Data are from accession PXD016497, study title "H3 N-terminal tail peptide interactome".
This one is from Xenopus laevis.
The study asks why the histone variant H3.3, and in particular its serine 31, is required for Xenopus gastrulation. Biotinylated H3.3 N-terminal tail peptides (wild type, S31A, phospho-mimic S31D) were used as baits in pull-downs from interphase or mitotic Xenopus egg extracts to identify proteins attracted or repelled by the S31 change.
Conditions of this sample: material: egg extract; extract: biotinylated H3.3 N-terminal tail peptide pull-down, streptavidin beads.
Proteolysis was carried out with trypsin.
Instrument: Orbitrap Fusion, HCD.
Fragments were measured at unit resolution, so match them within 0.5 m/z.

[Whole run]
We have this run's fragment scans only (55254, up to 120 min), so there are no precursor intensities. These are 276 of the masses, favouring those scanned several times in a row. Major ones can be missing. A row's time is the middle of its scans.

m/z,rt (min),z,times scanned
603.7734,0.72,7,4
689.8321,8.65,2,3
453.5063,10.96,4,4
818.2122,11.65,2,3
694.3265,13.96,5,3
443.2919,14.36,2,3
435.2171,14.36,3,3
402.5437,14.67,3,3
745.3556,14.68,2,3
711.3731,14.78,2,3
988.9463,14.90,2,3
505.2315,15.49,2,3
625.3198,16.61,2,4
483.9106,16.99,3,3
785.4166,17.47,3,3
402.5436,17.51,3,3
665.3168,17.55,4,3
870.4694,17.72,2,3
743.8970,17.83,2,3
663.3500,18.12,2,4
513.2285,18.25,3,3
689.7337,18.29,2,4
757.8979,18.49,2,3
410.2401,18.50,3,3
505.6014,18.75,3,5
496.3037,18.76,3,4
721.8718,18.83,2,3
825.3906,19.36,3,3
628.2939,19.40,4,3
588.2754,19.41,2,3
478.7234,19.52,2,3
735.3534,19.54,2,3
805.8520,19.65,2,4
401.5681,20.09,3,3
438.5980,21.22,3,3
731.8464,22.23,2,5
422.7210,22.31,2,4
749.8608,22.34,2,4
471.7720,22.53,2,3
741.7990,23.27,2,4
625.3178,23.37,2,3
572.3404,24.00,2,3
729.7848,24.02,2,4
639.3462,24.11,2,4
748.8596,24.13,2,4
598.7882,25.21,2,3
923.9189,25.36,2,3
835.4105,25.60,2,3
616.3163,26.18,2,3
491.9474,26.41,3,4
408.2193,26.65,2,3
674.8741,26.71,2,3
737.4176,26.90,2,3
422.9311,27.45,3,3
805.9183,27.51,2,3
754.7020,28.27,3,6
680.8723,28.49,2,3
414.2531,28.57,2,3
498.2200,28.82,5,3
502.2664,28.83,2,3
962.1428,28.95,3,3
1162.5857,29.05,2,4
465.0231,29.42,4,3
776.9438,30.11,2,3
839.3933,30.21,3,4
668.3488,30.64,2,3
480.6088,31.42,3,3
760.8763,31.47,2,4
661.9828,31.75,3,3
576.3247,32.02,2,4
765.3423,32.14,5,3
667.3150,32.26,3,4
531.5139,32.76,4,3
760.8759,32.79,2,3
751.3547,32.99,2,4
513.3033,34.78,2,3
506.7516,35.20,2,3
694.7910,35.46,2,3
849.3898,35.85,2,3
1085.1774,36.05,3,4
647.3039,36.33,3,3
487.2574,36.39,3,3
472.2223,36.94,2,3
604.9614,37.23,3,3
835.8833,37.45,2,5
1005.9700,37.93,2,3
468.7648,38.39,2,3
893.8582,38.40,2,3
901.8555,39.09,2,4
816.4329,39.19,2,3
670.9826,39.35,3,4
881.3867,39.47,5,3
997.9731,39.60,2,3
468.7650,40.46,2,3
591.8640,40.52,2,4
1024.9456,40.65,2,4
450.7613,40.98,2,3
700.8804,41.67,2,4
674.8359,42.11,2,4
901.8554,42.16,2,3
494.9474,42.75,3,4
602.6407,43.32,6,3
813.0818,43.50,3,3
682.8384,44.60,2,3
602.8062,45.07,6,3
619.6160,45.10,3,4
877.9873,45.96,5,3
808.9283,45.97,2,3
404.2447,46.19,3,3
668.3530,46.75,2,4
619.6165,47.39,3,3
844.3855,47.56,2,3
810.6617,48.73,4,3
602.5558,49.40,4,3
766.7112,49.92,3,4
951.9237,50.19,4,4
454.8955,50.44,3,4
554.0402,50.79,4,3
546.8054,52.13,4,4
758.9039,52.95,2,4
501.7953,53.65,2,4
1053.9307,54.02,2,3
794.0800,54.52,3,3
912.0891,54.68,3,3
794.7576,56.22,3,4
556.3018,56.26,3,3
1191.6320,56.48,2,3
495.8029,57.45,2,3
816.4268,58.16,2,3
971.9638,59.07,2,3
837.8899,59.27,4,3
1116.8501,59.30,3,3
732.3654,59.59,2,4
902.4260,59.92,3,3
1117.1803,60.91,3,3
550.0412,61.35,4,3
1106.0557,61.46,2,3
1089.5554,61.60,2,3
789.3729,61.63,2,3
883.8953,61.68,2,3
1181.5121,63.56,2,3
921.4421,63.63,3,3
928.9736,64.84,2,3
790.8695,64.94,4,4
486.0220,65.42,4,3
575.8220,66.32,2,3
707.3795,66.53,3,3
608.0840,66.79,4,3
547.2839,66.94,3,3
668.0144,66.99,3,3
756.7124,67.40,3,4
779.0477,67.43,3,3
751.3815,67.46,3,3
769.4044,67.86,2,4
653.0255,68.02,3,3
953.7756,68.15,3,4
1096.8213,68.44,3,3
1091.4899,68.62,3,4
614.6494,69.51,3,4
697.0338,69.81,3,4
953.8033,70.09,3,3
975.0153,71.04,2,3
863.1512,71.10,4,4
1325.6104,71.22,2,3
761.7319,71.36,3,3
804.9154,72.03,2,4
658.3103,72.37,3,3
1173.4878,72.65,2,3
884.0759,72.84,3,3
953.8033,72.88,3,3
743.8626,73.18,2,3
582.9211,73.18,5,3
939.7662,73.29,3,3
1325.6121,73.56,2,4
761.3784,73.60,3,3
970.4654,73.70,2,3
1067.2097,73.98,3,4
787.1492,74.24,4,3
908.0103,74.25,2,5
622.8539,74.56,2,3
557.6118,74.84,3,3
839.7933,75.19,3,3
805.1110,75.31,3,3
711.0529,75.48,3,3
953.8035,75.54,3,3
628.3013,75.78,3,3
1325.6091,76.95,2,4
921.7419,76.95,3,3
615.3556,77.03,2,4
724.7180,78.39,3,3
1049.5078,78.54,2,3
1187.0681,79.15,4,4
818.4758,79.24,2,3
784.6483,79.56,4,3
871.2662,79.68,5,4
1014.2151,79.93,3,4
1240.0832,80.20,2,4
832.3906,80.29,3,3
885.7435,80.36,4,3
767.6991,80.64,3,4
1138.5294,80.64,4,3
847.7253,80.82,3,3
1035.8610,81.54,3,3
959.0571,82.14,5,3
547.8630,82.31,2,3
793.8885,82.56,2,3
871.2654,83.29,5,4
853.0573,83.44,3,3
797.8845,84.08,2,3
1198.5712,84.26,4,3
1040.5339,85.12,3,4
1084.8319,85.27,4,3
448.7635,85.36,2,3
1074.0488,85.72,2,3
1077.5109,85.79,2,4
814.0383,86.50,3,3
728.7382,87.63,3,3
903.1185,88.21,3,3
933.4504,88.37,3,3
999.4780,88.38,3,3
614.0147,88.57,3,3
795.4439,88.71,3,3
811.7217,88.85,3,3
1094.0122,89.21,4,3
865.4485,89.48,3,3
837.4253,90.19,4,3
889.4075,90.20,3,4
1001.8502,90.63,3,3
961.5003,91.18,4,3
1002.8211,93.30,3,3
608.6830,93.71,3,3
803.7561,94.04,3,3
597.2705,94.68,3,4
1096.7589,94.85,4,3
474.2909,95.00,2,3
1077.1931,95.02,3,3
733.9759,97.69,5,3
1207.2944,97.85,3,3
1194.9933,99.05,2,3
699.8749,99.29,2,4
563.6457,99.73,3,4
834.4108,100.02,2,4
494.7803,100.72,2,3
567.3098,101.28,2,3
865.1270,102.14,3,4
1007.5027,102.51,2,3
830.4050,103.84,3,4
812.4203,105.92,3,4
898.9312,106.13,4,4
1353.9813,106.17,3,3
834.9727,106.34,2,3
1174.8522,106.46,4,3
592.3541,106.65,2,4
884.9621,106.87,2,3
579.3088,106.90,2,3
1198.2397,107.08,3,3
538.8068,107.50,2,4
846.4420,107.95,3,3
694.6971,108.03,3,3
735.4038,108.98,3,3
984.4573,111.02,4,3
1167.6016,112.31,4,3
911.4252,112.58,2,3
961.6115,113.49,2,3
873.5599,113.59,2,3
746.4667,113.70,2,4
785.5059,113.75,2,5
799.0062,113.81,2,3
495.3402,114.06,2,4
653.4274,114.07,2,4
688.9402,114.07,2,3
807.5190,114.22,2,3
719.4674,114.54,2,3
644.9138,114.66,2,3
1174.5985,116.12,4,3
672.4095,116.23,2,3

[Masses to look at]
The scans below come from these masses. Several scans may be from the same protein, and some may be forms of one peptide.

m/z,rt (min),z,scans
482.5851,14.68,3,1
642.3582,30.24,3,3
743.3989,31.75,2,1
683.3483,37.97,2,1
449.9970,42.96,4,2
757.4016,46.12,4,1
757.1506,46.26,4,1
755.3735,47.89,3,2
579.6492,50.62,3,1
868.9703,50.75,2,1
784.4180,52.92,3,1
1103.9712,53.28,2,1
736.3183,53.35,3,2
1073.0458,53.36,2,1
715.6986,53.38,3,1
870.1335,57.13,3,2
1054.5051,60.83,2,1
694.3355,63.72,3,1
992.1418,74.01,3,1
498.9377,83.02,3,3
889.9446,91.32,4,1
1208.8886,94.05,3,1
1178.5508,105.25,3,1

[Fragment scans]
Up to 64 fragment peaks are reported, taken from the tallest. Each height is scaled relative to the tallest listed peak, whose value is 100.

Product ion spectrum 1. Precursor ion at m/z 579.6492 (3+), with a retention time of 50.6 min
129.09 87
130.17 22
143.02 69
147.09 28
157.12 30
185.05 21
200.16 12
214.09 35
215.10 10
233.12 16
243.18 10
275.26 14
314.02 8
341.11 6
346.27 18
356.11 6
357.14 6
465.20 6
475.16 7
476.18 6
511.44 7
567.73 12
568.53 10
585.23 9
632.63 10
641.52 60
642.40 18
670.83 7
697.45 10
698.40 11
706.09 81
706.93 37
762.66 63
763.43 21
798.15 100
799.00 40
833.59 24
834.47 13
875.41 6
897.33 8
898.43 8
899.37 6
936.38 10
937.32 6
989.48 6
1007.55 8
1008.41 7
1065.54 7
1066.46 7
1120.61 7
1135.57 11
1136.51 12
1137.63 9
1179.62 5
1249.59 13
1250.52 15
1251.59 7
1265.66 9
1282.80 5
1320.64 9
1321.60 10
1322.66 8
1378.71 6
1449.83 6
Proposed peptide: AAALEFLNRFEEAKK
Conf.: high, 99%
Protein: Stress-induced-phosphoprotein 1 (stip1, Q7ZWU1)
Peak annotations: y13++ 798.15 | y1-H2O+ 129.09 | y11++ 706.09 | b2+ 143.02 | y12++ 762.66 | y10++ 641.52 | b3+ 214.09 | y1+ 147.09 | y14++ 833.59 | y3+ 346.27 | y2+ 275.26 | y9++ or b10++ 567.73 | b7-H2O+ 698.40 | b6-H2O+ 585.23 | y8++ 511.44 | y4+ 475.16

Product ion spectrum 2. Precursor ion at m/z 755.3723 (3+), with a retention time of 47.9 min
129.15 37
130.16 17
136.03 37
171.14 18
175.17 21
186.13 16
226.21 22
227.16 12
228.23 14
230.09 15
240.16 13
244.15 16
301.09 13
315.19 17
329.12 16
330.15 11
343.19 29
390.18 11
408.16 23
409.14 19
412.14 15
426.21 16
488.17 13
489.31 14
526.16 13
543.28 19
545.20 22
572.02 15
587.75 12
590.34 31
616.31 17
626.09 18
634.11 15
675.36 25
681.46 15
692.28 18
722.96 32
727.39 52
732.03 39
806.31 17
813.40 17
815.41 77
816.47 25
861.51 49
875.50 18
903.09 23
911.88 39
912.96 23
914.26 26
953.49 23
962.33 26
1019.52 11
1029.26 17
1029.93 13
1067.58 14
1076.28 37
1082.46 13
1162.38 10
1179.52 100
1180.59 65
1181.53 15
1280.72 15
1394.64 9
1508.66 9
Proposed peptide: IGGDVTGGVNNTPEFNFGGQKR
Conf.: high, 99%
Protein: KH-type splicing regulatory protein S homeolog isoform X1 (khsrp.S, A0A8J0U2Y3)
Peak annotations: y10+ 1179.52 | y10+ 13C 1180.59 | y16++ 861.51 | y17++ 911.88 | y21++ 1076.28 | y10++ 590.34 | b4+ 343.19 | y6-NH3+ 675.36 | y8+ 953.49 | y17-H2O++ 903.09 | y5+ 545.20 | y1+ 175.17 | b6+ or b12++ 543.28 | b2+ 171.14 | y6+ 692.28 | y7+ 806.31 | a4+ 315.19 | y11+ 1280.72 | b3+ 228.23 | y4+ 488.17 | y9+ 1082.46 | y12+ 1394.64 | y13+ 1508.66

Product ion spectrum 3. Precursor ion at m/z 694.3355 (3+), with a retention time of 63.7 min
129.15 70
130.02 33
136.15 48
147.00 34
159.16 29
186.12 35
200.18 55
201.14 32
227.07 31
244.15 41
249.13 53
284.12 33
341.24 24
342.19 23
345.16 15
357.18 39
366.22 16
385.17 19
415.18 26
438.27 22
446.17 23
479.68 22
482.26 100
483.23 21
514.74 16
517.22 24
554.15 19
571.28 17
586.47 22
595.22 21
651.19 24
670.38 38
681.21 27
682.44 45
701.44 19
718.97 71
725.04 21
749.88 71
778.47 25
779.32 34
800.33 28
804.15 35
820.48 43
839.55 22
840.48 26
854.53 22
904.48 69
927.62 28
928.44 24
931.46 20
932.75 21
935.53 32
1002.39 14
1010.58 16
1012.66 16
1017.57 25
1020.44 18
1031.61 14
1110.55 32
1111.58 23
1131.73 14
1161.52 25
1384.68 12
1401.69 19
Proposed peptide: GQGPWGPPGGEMTFSIPTHK
Conf.: high, 99%
Protein: KH-type splicing regulatory protein S homeolog isoform X1 (khsrp.S, A0A8J0U2Y3)
Peak annotations: y4+ 482.26 | y14++ 749.88 | y1-H2O+ 129.15 | y6+ 682.44 | b2+ 186.12 | y1+ 147.00 | y2+ 284.12 | immonium W 159.16 | b16++ 800.33 | y7++ 415.18 | y15++ 778.47 | b10++ 446.17 | y4+ 13C 483.23 | y5+ 595.22 | y13+ 1401.69 | y3+ 385.17 | y13++ 701.44 | b11+ 1020.44 | y19++ 1012.66 | b11-H2O+ 1002.39 | y13-NH3+ 1384.68

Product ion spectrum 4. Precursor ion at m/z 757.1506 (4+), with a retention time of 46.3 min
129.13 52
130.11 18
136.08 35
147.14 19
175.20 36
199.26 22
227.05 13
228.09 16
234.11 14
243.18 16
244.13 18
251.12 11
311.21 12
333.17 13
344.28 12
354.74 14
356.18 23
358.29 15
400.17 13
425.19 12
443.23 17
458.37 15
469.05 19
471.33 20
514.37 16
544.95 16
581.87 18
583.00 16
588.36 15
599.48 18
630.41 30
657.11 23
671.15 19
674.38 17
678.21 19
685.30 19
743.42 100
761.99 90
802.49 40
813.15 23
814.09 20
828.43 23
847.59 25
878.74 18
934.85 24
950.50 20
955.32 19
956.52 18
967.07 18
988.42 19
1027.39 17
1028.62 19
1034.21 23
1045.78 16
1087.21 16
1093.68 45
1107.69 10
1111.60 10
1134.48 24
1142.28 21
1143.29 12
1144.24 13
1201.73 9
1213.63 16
Proposed peptide: SSSRVLLPPGGGSNISFGVGEAQTQQPARK
Conf.: high, 99%
Protein: HN1 protein (XELAEV_18044054mg, A0A974H3G8)
Peak annotations: b7+ 743.42 | y23+++ 761.99 | y1-H2O+ 129.13 | y22++ 1093.68 | y15++ 802.49 | b2+ 175.20 | b6+ 630.41 | y12++ 657.11 | y7+ 828.43 | y23++ 1142.28 | y4+ 471.33 | y1+ 147.14 | b3-H2O+ 244.13 | y5+ 599.48 | y8+ 956.52 | y11+ 1213.63 | y9++ 514.37 | a3+ 234.11 | b4-H2O+ 400.17

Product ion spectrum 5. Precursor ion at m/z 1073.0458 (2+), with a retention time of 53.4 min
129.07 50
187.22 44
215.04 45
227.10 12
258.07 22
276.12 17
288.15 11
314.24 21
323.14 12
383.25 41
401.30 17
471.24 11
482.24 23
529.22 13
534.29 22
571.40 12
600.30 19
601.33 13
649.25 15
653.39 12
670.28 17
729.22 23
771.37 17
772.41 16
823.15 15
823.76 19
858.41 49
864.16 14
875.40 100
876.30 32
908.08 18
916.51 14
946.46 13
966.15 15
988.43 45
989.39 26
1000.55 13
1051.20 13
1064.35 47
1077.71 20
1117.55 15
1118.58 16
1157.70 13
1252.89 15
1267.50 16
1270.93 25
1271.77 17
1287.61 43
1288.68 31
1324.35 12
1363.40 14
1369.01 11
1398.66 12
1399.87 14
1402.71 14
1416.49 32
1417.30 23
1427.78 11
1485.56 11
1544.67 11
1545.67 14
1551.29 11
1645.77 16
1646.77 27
Proposed peptide: TLVSVTKEGLELPEDEEEK
Conf.: high, 99%
Protein: Heat shock cognate protein HSP 90-beta (hsp90ab1, Q6AZV1)
Peak annotations: y7+ 875.40 | y1-H2O+ 129.07 | b8+ 858.41 | precursor-H2O++ 1064.35 | y8+ 988.43 | b2+ 215.04 | a2+ 187.22 | y11+ 1287.61 | b4-H2O+ 383.25 | y7+ 13C 876.30 | y12+ 1416.49 | y11+ 13C 1288.68 | y8+ 13C 989.39 | b7+ 729.22 | y12+ 13C 1417.30 | b5-H2O+ 482.24 | y4+ 534.29 | y2-H2O+ 258.07 | b3+ 314.24 | b4+ 401.30 | y2+ 276.12 | y14+ 1645.77 | y9+ 1117.55 | y17++ 966.15 | y5+ 649.25 | y16++ 916.51 | b11+ 1157.70 | y12-H2O+ 1398.66 | y13+ 1544.67

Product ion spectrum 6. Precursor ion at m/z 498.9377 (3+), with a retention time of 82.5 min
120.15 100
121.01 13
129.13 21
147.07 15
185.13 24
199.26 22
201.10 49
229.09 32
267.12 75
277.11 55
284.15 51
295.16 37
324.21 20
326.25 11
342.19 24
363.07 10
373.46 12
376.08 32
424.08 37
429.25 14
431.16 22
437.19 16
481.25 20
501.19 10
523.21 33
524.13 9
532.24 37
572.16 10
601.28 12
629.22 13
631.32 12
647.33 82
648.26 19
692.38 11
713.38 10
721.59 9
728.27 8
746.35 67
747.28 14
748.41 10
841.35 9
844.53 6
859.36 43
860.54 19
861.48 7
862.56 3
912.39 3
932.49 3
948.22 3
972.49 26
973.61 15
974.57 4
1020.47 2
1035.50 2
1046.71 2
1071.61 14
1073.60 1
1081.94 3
Proposed peptide: FFEVILVDTFHK
Conf.: high, 99%
Protein: a variant or close relative of Ribosomal protein L15 (rpl15.S, A0A1L8FRG2)
Peak annotations: immonium F 120.15 | y5+ 647.33 | a2+ 267.12 | y6+ 746.35 | b2-H2O+ 277.11 | y2+ 284.15 | y7+ 859.36 | b2+ 295.16 | y4+ 532.24 | b3+ 424.08 | b4+ 523.21 | y8+ 972.49 | y3+ 431.16 | y1-H2O+ 129.13 | y5++ 324.21 | y7+ 13C 860.54 | y5+ 13C 648.26 | y1+ 147.07 | y8+ 13C 973.61 | y6+ 13C 747.28 | y9+ 1071.61 | y5-H2O+ 629.22 | y6++ 373.46 | y10++ 601.28 | b4+ 13C 524.13 | y6-H2O+ 728.27

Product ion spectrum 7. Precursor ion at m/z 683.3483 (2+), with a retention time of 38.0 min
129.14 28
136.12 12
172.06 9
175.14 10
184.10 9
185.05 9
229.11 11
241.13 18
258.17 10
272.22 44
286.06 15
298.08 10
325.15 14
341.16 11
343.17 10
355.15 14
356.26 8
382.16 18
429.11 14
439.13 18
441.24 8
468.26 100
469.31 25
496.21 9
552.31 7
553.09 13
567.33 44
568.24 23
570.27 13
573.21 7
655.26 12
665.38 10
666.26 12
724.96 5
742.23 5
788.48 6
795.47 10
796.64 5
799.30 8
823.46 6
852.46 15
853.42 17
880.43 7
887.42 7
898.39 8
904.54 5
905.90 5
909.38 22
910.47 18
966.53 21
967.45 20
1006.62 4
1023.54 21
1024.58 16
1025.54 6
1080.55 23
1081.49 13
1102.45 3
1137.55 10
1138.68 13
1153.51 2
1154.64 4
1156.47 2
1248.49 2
Proposed peptide: GGGGGGGGGGIDVPVPR
Conf.: high, 99%
Protein: KH-type splicing regulatory protein S homeolog isoform X1 (khsrp.S, A0A8J0U2Y3)
Peak annotations: y4+ 468.26 | y2+ 272.22 | y5+ 567.33 | y4+ 13C 469.31 | y12+ 1080.55 | y9+ 909.38 | y10+ 966.53 | y11+ 1023.54 | b7-H2O+ 382.16 | b8-H2O+ 439.13 | y11+ 13C 1024.58 | b5+ 286.06 | y8+ 852.46 | a8+ 429.11 | b6-H2O+ 325.15 | b10-H2O+ 553.09 | y12+ 13C 1081.49 | y16++ 655.26 | b11-H2O+ 666.26 | b4+ 229.11 | y1+ 175.14 | b6+ 343.17 | y7+ 795.47 | y6-NH3+ 665.38 | y13+ 1137.55 | a5+ 258.17 | b9-H2O+ 496.21 | b3+ 172.06 | b13+ 898.39 | b12+ 799.30 | b13-H2O+ 880.43 | y7+ 13C 796.64 | y11-NH3+ 1006.62

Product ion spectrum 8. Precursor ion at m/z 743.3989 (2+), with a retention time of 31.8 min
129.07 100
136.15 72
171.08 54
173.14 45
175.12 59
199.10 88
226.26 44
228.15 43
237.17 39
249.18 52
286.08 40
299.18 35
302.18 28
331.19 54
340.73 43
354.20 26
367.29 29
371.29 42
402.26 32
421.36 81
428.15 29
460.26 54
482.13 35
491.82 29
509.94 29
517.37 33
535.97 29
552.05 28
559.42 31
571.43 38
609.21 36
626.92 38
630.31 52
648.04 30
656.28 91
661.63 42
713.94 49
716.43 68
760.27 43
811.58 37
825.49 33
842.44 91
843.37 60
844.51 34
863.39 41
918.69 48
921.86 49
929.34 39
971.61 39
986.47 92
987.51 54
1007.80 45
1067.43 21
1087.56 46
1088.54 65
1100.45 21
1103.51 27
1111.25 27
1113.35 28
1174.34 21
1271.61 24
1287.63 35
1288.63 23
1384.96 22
Proposed peptide: VVSLTGSPDAVQNAK
Conf.: high, 99%
Protein: a variant or close relative of KH-type splicing regulatory protein S homeolog isoform X1 (khsrp.S, A0A8J0U2Y3)
Peak annotations: y1-H2O+ 129.07 | y10+ 986.47 | y8+ 842.44 | b2+ 199.10 | y8+ 13C 843.37 | y4+ 460.26 | a2+ 171.08 | y10+ 13C 987.51 | y6+ 630.31 | y11+ 1087.56 | a4+ 371.29 | b3+ 286.08 | y9+ 929.34 | y13+ 1287.63 | y5+ 559.42 | y13+ 13C 1288.63

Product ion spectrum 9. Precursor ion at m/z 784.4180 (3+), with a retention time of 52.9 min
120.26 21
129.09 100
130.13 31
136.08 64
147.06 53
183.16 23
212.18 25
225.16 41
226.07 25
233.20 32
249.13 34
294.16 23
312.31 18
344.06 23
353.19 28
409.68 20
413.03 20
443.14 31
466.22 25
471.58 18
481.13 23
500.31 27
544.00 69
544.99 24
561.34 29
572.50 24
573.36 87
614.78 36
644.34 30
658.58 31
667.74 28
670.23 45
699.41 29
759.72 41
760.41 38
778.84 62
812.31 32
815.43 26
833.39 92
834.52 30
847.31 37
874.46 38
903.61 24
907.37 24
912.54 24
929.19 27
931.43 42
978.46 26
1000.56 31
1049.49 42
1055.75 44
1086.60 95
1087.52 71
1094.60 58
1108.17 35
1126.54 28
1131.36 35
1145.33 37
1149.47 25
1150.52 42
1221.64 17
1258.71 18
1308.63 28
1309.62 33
Proposed peptide: HSQFIGYPITLYLEKEREK
Conf.: high, 99%
Protein: Heat shock cognate protein HSP 90-beta (hsp90ab1, Q6AZV1)
Peak annotations: y1-H2O+ 129.09 | b7+ 833.39 | immonium Y 136.08 | y8+ 1094.60 | y1+ 147.06 | b6+ 670.23 | y7+ 931.43 | b2+ 225.16 | y12++ 759.72 | b7+ 13C 834.52 | y4+ 561.34 | b3+ 353.19 | b10-H2O+ 1126.54 | y10+ 1308.63 | b4+ 500.31 | b7-H2O+ 815.43 | y7++ or b8++ 466.22 | b8-H2O+ 912.54 | immonium F 120.26 | y6++ 409.68

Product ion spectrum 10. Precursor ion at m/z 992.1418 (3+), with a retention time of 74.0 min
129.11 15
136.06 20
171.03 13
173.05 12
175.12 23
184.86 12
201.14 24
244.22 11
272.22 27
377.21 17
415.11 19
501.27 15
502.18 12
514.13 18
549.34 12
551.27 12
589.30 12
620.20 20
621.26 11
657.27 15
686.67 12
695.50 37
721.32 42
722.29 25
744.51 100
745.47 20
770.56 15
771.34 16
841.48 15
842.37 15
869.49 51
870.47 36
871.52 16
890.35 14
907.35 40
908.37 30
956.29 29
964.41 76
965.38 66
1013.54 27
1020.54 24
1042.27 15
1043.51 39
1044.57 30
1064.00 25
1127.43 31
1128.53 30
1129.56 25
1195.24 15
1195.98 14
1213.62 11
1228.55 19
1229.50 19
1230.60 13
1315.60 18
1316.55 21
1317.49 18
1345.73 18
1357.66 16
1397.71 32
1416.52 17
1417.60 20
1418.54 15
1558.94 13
Proposed peptide: VTVSNRLVSSPCCIVTSTYGWTANMER
Conf.: high, 99%
Protein: Heat shock cognate protein HSP 90-beta (hsp90ab1, Q6AZV1)
Peak annotations: y8+ 964.41 | b8+ 869.49 | y6+ 721.32 | y7+ 907.35 | b10+ 1043.51 | b8+ 13C 870.47 | y9+ 1127.43 | b10+ 13C 1044.57 | a3+ 272.22 | y6+ 13C 722.29 | b2+ 201.14 | y1+ 175.12 | y5+ 620.20 | immonium Y 136.06 | y10+ 1228.55 | y11+ 1315.60 | y12+ 1416.52 | b15-NH3++ or b15-H2O++ 771.34 | a8+ 841.48 | b7+ 770.56 | b5+ 501.27 | b6+ 657.27 | y7-NH3+ 890.35 | a2+ 173.05 | y4+ 549.34 | b23++ 1213.62

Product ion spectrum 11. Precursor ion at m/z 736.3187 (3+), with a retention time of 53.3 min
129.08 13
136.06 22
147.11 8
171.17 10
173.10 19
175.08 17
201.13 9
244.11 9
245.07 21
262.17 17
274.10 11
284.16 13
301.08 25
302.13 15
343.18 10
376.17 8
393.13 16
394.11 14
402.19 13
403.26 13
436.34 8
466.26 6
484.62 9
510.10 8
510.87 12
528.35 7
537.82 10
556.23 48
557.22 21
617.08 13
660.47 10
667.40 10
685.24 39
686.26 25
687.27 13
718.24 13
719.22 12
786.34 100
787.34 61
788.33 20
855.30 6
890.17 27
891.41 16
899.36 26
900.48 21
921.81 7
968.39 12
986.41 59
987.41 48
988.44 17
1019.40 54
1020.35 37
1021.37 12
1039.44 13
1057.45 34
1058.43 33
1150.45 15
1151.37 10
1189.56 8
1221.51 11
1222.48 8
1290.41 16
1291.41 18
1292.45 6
Proposed peptide: YHTSQTGDEMASLTEYMSR
Conf.: high, 99%
Protein: a variant or close relative of Heat shock cognate protein HSP 90-beta (hsp90ab1, Q6AZV1)
Peak annotations: y6+ 786.34 | y6+ 13C 787.34 | y8+ 986.41 | b9+ 1019.40 | y4+ 556.23 | y5+ 685.24 | b9+ 13C 1020.35 | y9+ 1057.45 | y7+ 899.36 | b2+ 301.08 | immonium Y 136.06 | y4+ 13C 557.22 | y2-NH3+ or b4++ 245.07 | b12-NH3+ 1291.41 | y2+ 262.17 | y1+ 175.08 | y3+ 393.13 | b10+ 1150.45 | y9-H2O+ 1039.44 | b5+ 617.08 | b6+ 718.24 | b3+ 402.19 | y8-H2O+ 968.39 | b11+ 1221.51 | y5++ 343.18 | b10+ 13C 1151.37 | y2-H2O+ 244.11 | b9++ 510.10 | b11+ 13C 1222.48 | y3-NH3+ 376.17 | b12-NH3+ 13C 1292.45

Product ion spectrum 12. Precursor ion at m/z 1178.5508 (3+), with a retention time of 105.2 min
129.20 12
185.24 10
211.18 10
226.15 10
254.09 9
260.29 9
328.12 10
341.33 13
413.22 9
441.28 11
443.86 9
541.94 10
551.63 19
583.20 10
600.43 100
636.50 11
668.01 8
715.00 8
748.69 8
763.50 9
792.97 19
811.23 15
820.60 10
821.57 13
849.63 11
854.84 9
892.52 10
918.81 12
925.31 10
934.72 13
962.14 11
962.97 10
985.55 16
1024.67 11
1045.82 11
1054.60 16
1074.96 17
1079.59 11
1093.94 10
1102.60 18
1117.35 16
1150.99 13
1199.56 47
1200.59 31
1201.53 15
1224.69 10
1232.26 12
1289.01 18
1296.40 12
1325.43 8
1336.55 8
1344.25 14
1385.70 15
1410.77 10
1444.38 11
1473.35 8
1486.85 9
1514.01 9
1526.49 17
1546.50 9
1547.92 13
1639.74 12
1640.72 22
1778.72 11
Proposed peptide: LGLGIDDDDAPIEEASPSVPDDIPPLEGEEDASR
Conf.: low, 60%
Protein: Heat shock cognate protein HSP 90-beta (hsp90ab1, Q6AZV1), if the peptide is right
Peak annotations: y11++ 600.43 | y11+ 1199.56 | y11+ 13C 1200.59 | y10+ 1102.60 | b10+ 985.55 | b4+ 341.33 | y15+ 1639.74 | y18++ 962.14 | y13-NH3+ 1410.77 | y8+ 892.52 | y15++ 820.60 | b17++ 854.84 | y7+ 763.50

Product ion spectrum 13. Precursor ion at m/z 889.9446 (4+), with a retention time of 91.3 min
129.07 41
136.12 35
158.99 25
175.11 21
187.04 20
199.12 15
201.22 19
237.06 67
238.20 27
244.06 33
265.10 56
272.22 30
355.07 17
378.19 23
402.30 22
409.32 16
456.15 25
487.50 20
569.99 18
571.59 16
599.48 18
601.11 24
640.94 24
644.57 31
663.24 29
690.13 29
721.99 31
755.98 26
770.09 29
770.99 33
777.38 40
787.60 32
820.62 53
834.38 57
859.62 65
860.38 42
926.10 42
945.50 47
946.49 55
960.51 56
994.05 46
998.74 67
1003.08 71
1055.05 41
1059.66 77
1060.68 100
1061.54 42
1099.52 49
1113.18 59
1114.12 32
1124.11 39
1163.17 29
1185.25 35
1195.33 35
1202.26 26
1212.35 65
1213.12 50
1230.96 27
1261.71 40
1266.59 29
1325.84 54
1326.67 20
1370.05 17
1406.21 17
Proposed peptide: unassigned

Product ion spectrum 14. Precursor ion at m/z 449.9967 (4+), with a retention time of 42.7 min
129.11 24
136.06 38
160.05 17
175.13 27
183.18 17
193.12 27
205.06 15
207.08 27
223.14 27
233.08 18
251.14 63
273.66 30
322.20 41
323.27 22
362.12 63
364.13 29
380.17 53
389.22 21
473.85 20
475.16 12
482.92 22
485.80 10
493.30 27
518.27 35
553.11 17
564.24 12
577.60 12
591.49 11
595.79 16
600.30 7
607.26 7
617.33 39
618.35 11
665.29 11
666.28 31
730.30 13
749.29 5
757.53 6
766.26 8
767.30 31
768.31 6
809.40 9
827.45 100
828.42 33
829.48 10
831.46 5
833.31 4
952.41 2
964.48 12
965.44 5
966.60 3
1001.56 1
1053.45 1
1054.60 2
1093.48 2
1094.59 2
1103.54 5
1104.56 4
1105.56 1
Proposed peptide: HLEINPEHPIVETLR
Conf.: high, 99%
Protein: Heat shock cognate protein HSP 90-beta (hsp90ab1, Q6AZV1)
Peak annotations: y7+ 827.45 | b3-H2O+ 362.12 | b2+ 251.14 | b3+ 380.17 | y8+++ 322.20 | y5+ 617.33 | y4+ 518.27 | y7+ 13C 828.42 | b4+ 493.30 | y1+ 175.13 | a2+ 223.14 | y8++ 482.92 | y3+ 389.22 | b2-H2O+ 233.08 | y10++ 595.79 | y6+ 730.30 | y8+ 964.48 | b4-H2O+ 475.16 | y5+ 13C 618.35 | b8++ 485.80 | y5-NH3+ 600.30 | b5+ 607.26 | y8+ 13C 965.44 | b7+ 833.31 | y9+ 1093.48 | y9+ 13C 1094.59 | b8-H2O+ 952.41

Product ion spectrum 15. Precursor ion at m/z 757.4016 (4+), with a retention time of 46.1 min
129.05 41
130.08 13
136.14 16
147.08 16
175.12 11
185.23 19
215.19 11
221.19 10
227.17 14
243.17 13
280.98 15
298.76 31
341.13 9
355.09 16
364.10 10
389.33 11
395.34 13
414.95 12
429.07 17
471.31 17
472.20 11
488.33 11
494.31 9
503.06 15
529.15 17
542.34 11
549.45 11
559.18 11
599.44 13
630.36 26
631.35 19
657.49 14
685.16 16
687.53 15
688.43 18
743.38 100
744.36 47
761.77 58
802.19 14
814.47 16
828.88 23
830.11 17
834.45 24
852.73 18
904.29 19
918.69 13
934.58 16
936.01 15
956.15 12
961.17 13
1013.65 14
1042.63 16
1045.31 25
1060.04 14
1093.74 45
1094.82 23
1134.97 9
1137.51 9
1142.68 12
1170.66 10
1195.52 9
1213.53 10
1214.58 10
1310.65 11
Proposed peptide: SSSRVLLPPGGGSNISFGVGEAQTQQPARK picked at isotope +1
Conf.: fairly high, 90%
Other possibilities: SSSRVLLPPGGGSN[+0.9840]ISFGVGEAQTQQPARK (very low, 5%)
Protein: HN1 protein (XELAEV_18044054mg, A0A974H3G8)
Peak annotations (best match): b7+ 743.38 | y23+++ 761.77 | b7+ 13C 744.36 | y22++ 1093.74 | y1-H2O+ 129.05 | b6+ 630.36 | y21++ 1045.31 | b17++ 828.88 | y4+ 471.31 | y1+ 147.08 | y5+ 599.44 | y7++ 414.95 | b2+ 175.12 | b25++ 1214.58 | y11+ 1213.53

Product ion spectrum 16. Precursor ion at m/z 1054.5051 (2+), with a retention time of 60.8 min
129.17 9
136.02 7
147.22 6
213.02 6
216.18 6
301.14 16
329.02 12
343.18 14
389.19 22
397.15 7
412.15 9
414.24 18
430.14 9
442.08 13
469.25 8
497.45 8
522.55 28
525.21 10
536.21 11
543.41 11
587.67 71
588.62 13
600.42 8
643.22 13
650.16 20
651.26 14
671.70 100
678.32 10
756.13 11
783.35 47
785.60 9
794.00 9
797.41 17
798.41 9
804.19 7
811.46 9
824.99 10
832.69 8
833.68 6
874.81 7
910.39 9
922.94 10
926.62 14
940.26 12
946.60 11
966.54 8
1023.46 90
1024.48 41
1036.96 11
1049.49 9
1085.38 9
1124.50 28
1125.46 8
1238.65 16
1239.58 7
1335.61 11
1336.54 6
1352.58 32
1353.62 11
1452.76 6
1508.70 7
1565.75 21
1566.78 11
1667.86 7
Against scan 2, this peptide measures about 156.10 Da lighter. Shared peaks include scan 2's b4+. Shifted by that mass: that scan's y5+ to 389.19 (y4+ here), y6+ to 536.21 (y5+ here), y7+ to 650.16 (y6+ here), y8+ to 797.41 (y7+ here), y10+ to 1023.46 (y9+ here).
Proposed peptide: IGGDVTGGVNNTPEFNFGGQK
Conf.: high, 99%
Protein: KH-type splicing regulatory protein S homeolog isoform X1 (khsrp.S, A0A8J0U2Y3)
Peak annotations: y9+ 1023.46 | y15++ 783.35 | y9+ 13C 1024.48 | y12+ 1352.58 | y10+ 1124.50 | y4+ 389.19 | y15+ 1565.75 | y6+ 650.16 | a5+ 414.24 | y7+ 797.41 | y11+ 1238.65 | b4+ 343.18 | b5+ 442.08 | y12-NH3+ 1335.61 | y15+ 13C 1566.78 | y5+ 536.21 | y12+ 13C 1353.62 | b6-H2O+ 525.21 | y16-H2O++ 824.99 | y1-H2O+ 129.17 | b12+ 1085.38 | y7+ 13C 798.41 | y10+ 13C 1125.46 | b7+ 600.42 | y11+ 13C 1239.58 | y14+ 1508.70 | y1+ 147.22 | y12-NH3+ 13C 1336.54

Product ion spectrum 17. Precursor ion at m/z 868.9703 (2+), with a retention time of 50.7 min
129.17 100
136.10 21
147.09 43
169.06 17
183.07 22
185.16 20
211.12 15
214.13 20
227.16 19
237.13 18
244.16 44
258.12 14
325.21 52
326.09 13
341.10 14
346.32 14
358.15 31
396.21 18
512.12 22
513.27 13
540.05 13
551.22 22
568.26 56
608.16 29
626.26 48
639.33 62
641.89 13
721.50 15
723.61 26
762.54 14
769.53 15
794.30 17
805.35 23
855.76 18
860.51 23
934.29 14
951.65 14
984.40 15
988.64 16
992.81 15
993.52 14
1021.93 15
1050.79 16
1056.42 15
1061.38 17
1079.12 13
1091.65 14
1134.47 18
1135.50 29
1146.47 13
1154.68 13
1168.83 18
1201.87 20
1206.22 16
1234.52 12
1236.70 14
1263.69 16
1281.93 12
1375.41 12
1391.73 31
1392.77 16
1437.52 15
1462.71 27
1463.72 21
The same neutral mass as scan 1, in a different charge state and at about the same time. Shared peaks include that scan's b3+, y1+, y3+ and y12++.
Proposed peptide: AAALEFLNRFEEAKK
Conf.: high, 99%
Protein: Stress-induced-phosphoprotein 1 (stip1, Q7ZWU1)
Peak annotations: y1-H2O+ 129.17 | y9++ 568.26 | y1+ 147.09 | b12+ 1391.73 | b13+ 1462.71 | b13+ 13C 1463.72 | b3+ 214.13 | y9+ 1134.47 | y10-H2O+ 1263.69 | b12+ 13C 1392.77 | y3+ 346.32 | y2-NH3+ 258.12 | y12++ 762.54 | y10+ 1281.93

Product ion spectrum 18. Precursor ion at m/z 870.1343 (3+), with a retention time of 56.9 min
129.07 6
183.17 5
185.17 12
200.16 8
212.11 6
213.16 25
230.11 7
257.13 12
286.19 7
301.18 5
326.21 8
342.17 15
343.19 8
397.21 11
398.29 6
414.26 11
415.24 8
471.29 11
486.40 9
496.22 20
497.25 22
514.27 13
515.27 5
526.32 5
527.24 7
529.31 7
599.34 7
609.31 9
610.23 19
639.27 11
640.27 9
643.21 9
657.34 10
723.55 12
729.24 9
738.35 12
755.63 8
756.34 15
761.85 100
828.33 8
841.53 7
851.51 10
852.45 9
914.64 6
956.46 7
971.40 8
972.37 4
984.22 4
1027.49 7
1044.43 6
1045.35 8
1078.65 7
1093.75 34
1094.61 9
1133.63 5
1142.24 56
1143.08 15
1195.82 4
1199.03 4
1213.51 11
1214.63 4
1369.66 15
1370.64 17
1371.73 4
Compared with scan 4, this peptide measures about 417.19 Da lighter. The peaks in common include that scan's y5+, y7+, y8+, y9++, y11+, y22++, y23++ and y23+++. Shifted by that mass: scan 4's b6+ to 213.16 (b2+ here), b7+ to 326.21 (b3+ here).
Proposed peptide: VLLPPGGGSNISFGVGEAQTQQPARK
Conf.: fairly high, 90%
Protein: HN1 protein (XELAEV_18044054mg, A0A974H3G8)
Peak annotations: y23+++ 761.85 | y23++ 1142.24 | y22++ 1093.75 | b2+ 213.16 | y13+ 1369.66 | y9++ 514.27 | a2+ 185.17 | y11+ 1213.51 | y4+ 471.29 | y7+ 828.33 | y21++ 1045.35 | b3+ 326.21 | y8+ 956.46 | y5+ 599.34 | y2-NH3+ 286.19 | y9+ 1027.49 | y1-H2O+ 129.07 | y11+ 13C 1214.63

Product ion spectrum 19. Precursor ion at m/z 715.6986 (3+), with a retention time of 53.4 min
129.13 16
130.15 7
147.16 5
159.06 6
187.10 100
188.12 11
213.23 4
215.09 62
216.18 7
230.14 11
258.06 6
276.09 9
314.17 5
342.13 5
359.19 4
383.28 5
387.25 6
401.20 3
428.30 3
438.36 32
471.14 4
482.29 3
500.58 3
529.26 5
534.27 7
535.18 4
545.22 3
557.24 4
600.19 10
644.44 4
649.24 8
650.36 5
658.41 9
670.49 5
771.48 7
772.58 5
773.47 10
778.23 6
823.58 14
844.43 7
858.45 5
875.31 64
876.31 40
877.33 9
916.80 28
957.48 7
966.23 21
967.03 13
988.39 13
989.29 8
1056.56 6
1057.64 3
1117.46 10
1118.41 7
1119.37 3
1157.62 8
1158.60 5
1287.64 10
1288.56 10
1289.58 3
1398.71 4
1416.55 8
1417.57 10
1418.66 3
Same neutral mass as scan 5, in a different charge state and at about the same time. The peaks in common include scan 5's y5+, y7+, y8+, y9+, y11+, y12+, y16++ and y17++.
Proposed peptide: TLVSVTKEGLELPEDEEEK
Conf.: high, 99%
Protein: Heat shock cognate protein HSP 90-beta (hsp90ab1, Q6AZV1)
Peak annotations: a2+ 187.10 | y7+ 875.31 | b2+ 215.09 | y7+ 13C 876.31 | y7++ 438.36 | y16++ 916.80 | y17++ 966.23 | y1-H2O+ 129.13 | y14++ 823.58 | y8+ 988.39 | y11+ 1287.64 | y9+ 1117.46 | y11+ 13C 1288.56 | y2+ 276.09 | y8+ 13C 989.29 | y5+ 649.24 | b11+ 1157.62 | y12+ 1416.55 | y4+ 534.27 | y9+ 13C 1118.41 | y6+ 778.23 | y3-H2O+ 387.25 | y2-H2O+ 258.06 | y1+ 147.16 | b3+ 314.17 | b8+ 858.45 | b4-H2O+ 383.28 | b11+ 13C 1158.60 | y5+ 13C 650.36 | b4+ 401.20 | b5-H2O+ 482.29

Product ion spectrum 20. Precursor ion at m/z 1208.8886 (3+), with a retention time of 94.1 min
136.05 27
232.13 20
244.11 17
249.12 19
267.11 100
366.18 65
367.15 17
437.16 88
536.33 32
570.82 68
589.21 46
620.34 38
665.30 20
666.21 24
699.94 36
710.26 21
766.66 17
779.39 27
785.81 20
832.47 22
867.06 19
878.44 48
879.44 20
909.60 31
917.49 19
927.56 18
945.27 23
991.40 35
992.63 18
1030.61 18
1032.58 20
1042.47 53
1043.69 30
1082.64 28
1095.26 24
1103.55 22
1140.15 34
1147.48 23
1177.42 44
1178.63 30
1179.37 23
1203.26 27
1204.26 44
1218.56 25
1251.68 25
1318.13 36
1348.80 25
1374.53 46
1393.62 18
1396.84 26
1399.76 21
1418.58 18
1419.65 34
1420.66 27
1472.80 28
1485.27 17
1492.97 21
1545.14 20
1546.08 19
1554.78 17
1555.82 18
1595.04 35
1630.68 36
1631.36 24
Proposed peptide: HYGQAQELDPTNMTYITNQAAVYFEQADYNK picked at isotope +1
Conf.: very low, 30%
Protein: a variant or close relative of Stress-induced-phosphoprotein 1 (stip1, Q7ZWU1), if the peptide is right
Peak annotations: b9+ 1042.47 | y9++ 589.21 | y9+ 1177.42 | immonium Y 136.05 | y24-H2O++ 1396.84 | b19++ 1103.55 | y12+ 1418.58 | b18-H2O++ 1030.61 | b8+ 927.56

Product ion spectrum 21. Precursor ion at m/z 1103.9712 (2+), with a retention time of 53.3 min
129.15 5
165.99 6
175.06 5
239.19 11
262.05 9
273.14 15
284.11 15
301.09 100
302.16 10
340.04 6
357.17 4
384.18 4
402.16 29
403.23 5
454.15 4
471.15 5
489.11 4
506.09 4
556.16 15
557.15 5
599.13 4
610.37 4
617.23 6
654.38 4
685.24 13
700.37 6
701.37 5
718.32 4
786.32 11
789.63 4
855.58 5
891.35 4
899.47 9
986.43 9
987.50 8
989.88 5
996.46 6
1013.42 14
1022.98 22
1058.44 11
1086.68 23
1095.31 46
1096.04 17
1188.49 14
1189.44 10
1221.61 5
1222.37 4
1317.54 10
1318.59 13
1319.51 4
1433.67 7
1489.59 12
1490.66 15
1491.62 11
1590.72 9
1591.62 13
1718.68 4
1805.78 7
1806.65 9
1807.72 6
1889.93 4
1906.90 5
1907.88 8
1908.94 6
Same neutral mass as scan 11, in a different charge state and at about the same time. Shared peaks include scan 11's b11+, y1+, y2+, y4+, y5+, y6+, y7+ and y8+.
Proposed peptide: YHTSQTGDEMASLTEYMSR
Conf.: high, 99%
Protein: a variant or close relative of Heat shock cognate protein HSP 90-beta (hsp90ab1, Q6AZV1)
Peak annotations: b2+ 301.09 | precursor-H2O++ 1095.31 | b3+ 402.16 | b2-NH3+ 284.11 | a2+ 273.14 | y4+ 556.16 | y18-H2O++ 1013.42 | y10+ 1188.49 | y5+ 685.24 | y13+ 1489.59 | y6+ 786.32 | y11+ 1317.54 | y10+ 13C 1189.44 | y16+ 13C 1806.65 | y8+ 986.43 | y14+ 1590.72 | y7+ 899.47 | y2+ 262.05 | y16+ 1805.78 | b5+ 617.23 | b6-H2O+ 700.37 | b3+ 13C 403.23 | b11+ 1221.61 | y4+ 13C 557.15 | y1+ 175.06 | b4-H2O+ 471.15 | y17+ 1906.90 | b4+ 489.11 | b3-H2O+ 384.18 | y15+ 1718.68 | b5-H2O+ 599.13 | b6+ 718.32

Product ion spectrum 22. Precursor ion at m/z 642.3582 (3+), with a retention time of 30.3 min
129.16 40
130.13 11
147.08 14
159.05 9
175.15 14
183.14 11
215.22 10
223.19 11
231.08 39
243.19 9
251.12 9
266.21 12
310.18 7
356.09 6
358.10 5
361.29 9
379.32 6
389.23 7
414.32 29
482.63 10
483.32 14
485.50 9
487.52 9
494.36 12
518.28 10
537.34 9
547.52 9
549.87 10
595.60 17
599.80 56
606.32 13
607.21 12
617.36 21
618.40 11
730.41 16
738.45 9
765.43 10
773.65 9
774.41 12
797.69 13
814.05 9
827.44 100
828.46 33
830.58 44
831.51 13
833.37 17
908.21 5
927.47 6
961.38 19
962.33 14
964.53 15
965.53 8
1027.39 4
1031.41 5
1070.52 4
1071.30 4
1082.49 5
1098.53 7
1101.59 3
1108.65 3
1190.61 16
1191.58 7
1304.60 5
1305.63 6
Compared with scan 14, the neutral mass is about 128.10 Da heavier. Recurring here: that scan's y1+, y3+, y4+, y5+, y6+, y7+, y8+ and y8++. Shifted by that mass, divided by the ion's charge: that scan's b2+ to 379.32 (b3+ here), b7+ to 961.38 (b8+ here), b8++ to 549.87 (b9++ here).
Proposed peptide: KHLEINPEHPIVETLR
Conf.: high, 99%
Protein: Heat shock cognate protein HSP 90-beta (hsp90ab1, Q6AZV1)
Peak annotations: y7+ 827.44 | y15+++ 599.80 | y14++ 830.58 | y7+ 13C 828.46 | y7++ 414.32 | y5+ 617.36 | b8+ 961.38 | y6+ 730.41 | y10+ 1190.61 | y8+ 964.53 | y1+ 175.15 | b8+ 13C 962.33 | b2+ 266.21 | y13++ 774.41 | y5+ 13C 618.40 | y4+ 518.28 | y8++ 482.63 | b9++ 549.87 | y9++ 547.52 | y8+ 13C 965.53 | b9+ 1098.53 | y10+ 13C 1191.58 | y3+ 389.23 | b3+ 379.32 | y11+ 1304.60 | a9+ 1070.52

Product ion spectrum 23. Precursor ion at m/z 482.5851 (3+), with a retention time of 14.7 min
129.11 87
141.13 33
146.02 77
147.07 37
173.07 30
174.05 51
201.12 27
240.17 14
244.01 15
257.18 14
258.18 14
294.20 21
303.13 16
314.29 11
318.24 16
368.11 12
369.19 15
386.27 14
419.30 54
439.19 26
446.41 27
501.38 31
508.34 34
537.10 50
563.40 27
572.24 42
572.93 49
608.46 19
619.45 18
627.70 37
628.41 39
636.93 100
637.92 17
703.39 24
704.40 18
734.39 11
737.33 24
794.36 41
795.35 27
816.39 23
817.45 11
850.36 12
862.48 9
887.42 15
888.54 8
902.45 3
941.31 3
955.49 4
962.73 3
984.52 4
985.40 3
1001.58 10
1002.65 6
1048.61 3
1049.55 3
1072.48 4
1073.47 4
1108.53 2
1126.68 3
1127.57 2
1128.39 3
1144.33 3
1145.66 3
Proposed peptide: [+42.0106]-MEAANALKEKGNK
Conf.: high, 99%
Protein: Stress-induced-phosphoprotein 1 (stip1, Q7ZWU1)
Peak annotations: y12++ 636.93 | y1-H2O+ 129.11 | a1+ 146.02 | b1+ 174.05 | y10++ 537.10 | y11++ 572.24 | y1+ 147.07 | y9++ 501.38 | y11-H2O++ 563.40 | y6+ 703.39 | y7+ 816.39 | y3+ 318.24 | b2+ 303.13 | y8+ 887.42 | y7+ 13C 817.45 | y9+ 1001.58 | y8+ 13C 888.54 | y9+ 13C 1002.65 | y9-NH3+ 984.52 | y10+ 1072.48 | y9-NH3+ 13C 985.40 | y11-NH3+ 1126.68 | y11-NH3+ 13C 1127.57

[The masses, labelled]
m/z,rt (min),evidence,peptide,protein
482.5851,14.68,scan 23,[+42.0106]-MEAANALKEKGNK,stip1
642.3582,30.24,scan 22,KHLEINPEHPIVETLR,hsp90ab1
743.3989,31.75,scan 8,VVSLTGSPDAVQNAK,a variant or close relative of khsrp.S
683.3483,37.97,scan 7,GGGGGGGGGGIDVPVPR,khsrp.S
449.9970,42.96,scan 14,HLEINPEHPIVETLR,hsp90ab1
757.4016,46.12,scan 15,SSSRVLLPPGGGSNISFGVGEAQTQQPARK picked at isotope +1,HN1 protein (A0A974H3G8)
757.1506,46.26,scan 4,SSSRVLLPPGGGSNISFGVGEAQTQQPARK,HN1 protein (A0A974H3G8)
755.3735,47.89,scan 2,IGGDVTGGVNNTPEFNFGGQKR,khsrp.S
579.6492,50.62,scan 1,AAALEFLNRFEEAKK,stip1
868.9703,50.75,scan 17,AAALEFLNRFEEAKK,stip1
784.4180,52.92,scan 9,HSQFIGYPITLYLEKEREK,hsp90ab1
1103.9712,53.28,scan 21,YHTSQTGDEMASLTEYMSR,a variant or close relative of hsp90ab1
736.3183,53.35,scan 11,YHTSQTGDEMASLTEYMSR,a variant or close relative of hsp90ab1
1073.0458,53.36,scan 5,TLVSVTKEGLELPEDEEEK,hsp90ab1
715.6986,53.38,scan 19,TLVSVTKEGLELPEDEEEK,hsp90ab1
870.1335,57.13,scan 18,VLLPPGGGSNISFGVGEAQTQQPARK,HN1 protein (A0A974H3G8)
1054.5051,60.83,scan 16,IGGDVTGGVNNTPEFNFGGQK,khsrp.S
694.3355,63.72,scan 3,GQGPWGPPGGEMTFSIPTHK,khsrp.S
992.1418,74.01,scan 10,VTVSNRLVSSPCCIVTSTYGWTANMER,hsp90ab1
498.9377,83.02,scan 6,FFEVILVDTFHK,a variant or close relative of rpl15.S
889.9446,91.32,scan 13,unlabelled,-
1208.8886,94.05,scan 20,HYGQAQELDPTNMTYITNQAAVYFEQADYNK picked at isotope +1 (only a guess),"a variant or close relative of stip1, if the peptide is right"
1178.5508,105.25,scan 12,LGLGIDDDDAPIEEASPSVPDDIPPLEGEEDASR (uncertain),"hsp90ab1, if the peptide is right"

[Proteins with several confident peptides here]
- Scans 1, 17 and 23: 2 peptides of Stress-induced-phosphoprotein 1 (stip1, Q7ZWU1). These scans cover residues 1-13 and 79-93 of its 543 residues. Scan 20 may belong here too.
- Scans 2, 3, 7, 8 and 16: 5 peptides of KH-type splicing regulatory protein S homeolog isoform X1 (khsrp.S, A0A8J0U2Y3) or of its close relatives.
- Scans 4, 15 and 18: 2 peptides of HN1 protein (XELAEV_18044054mg, A0A974H3G8). These scans cover residues 16-45 of its 144 residues.
- Scans 5, 9, 10, 11, 14, 19, 21 and 22: 6 peptides of Heat shock cognate protein HSP 90-beta (hsp90ab1, Q6AZV1) or of its close relatives. Scan 12 may belong here too.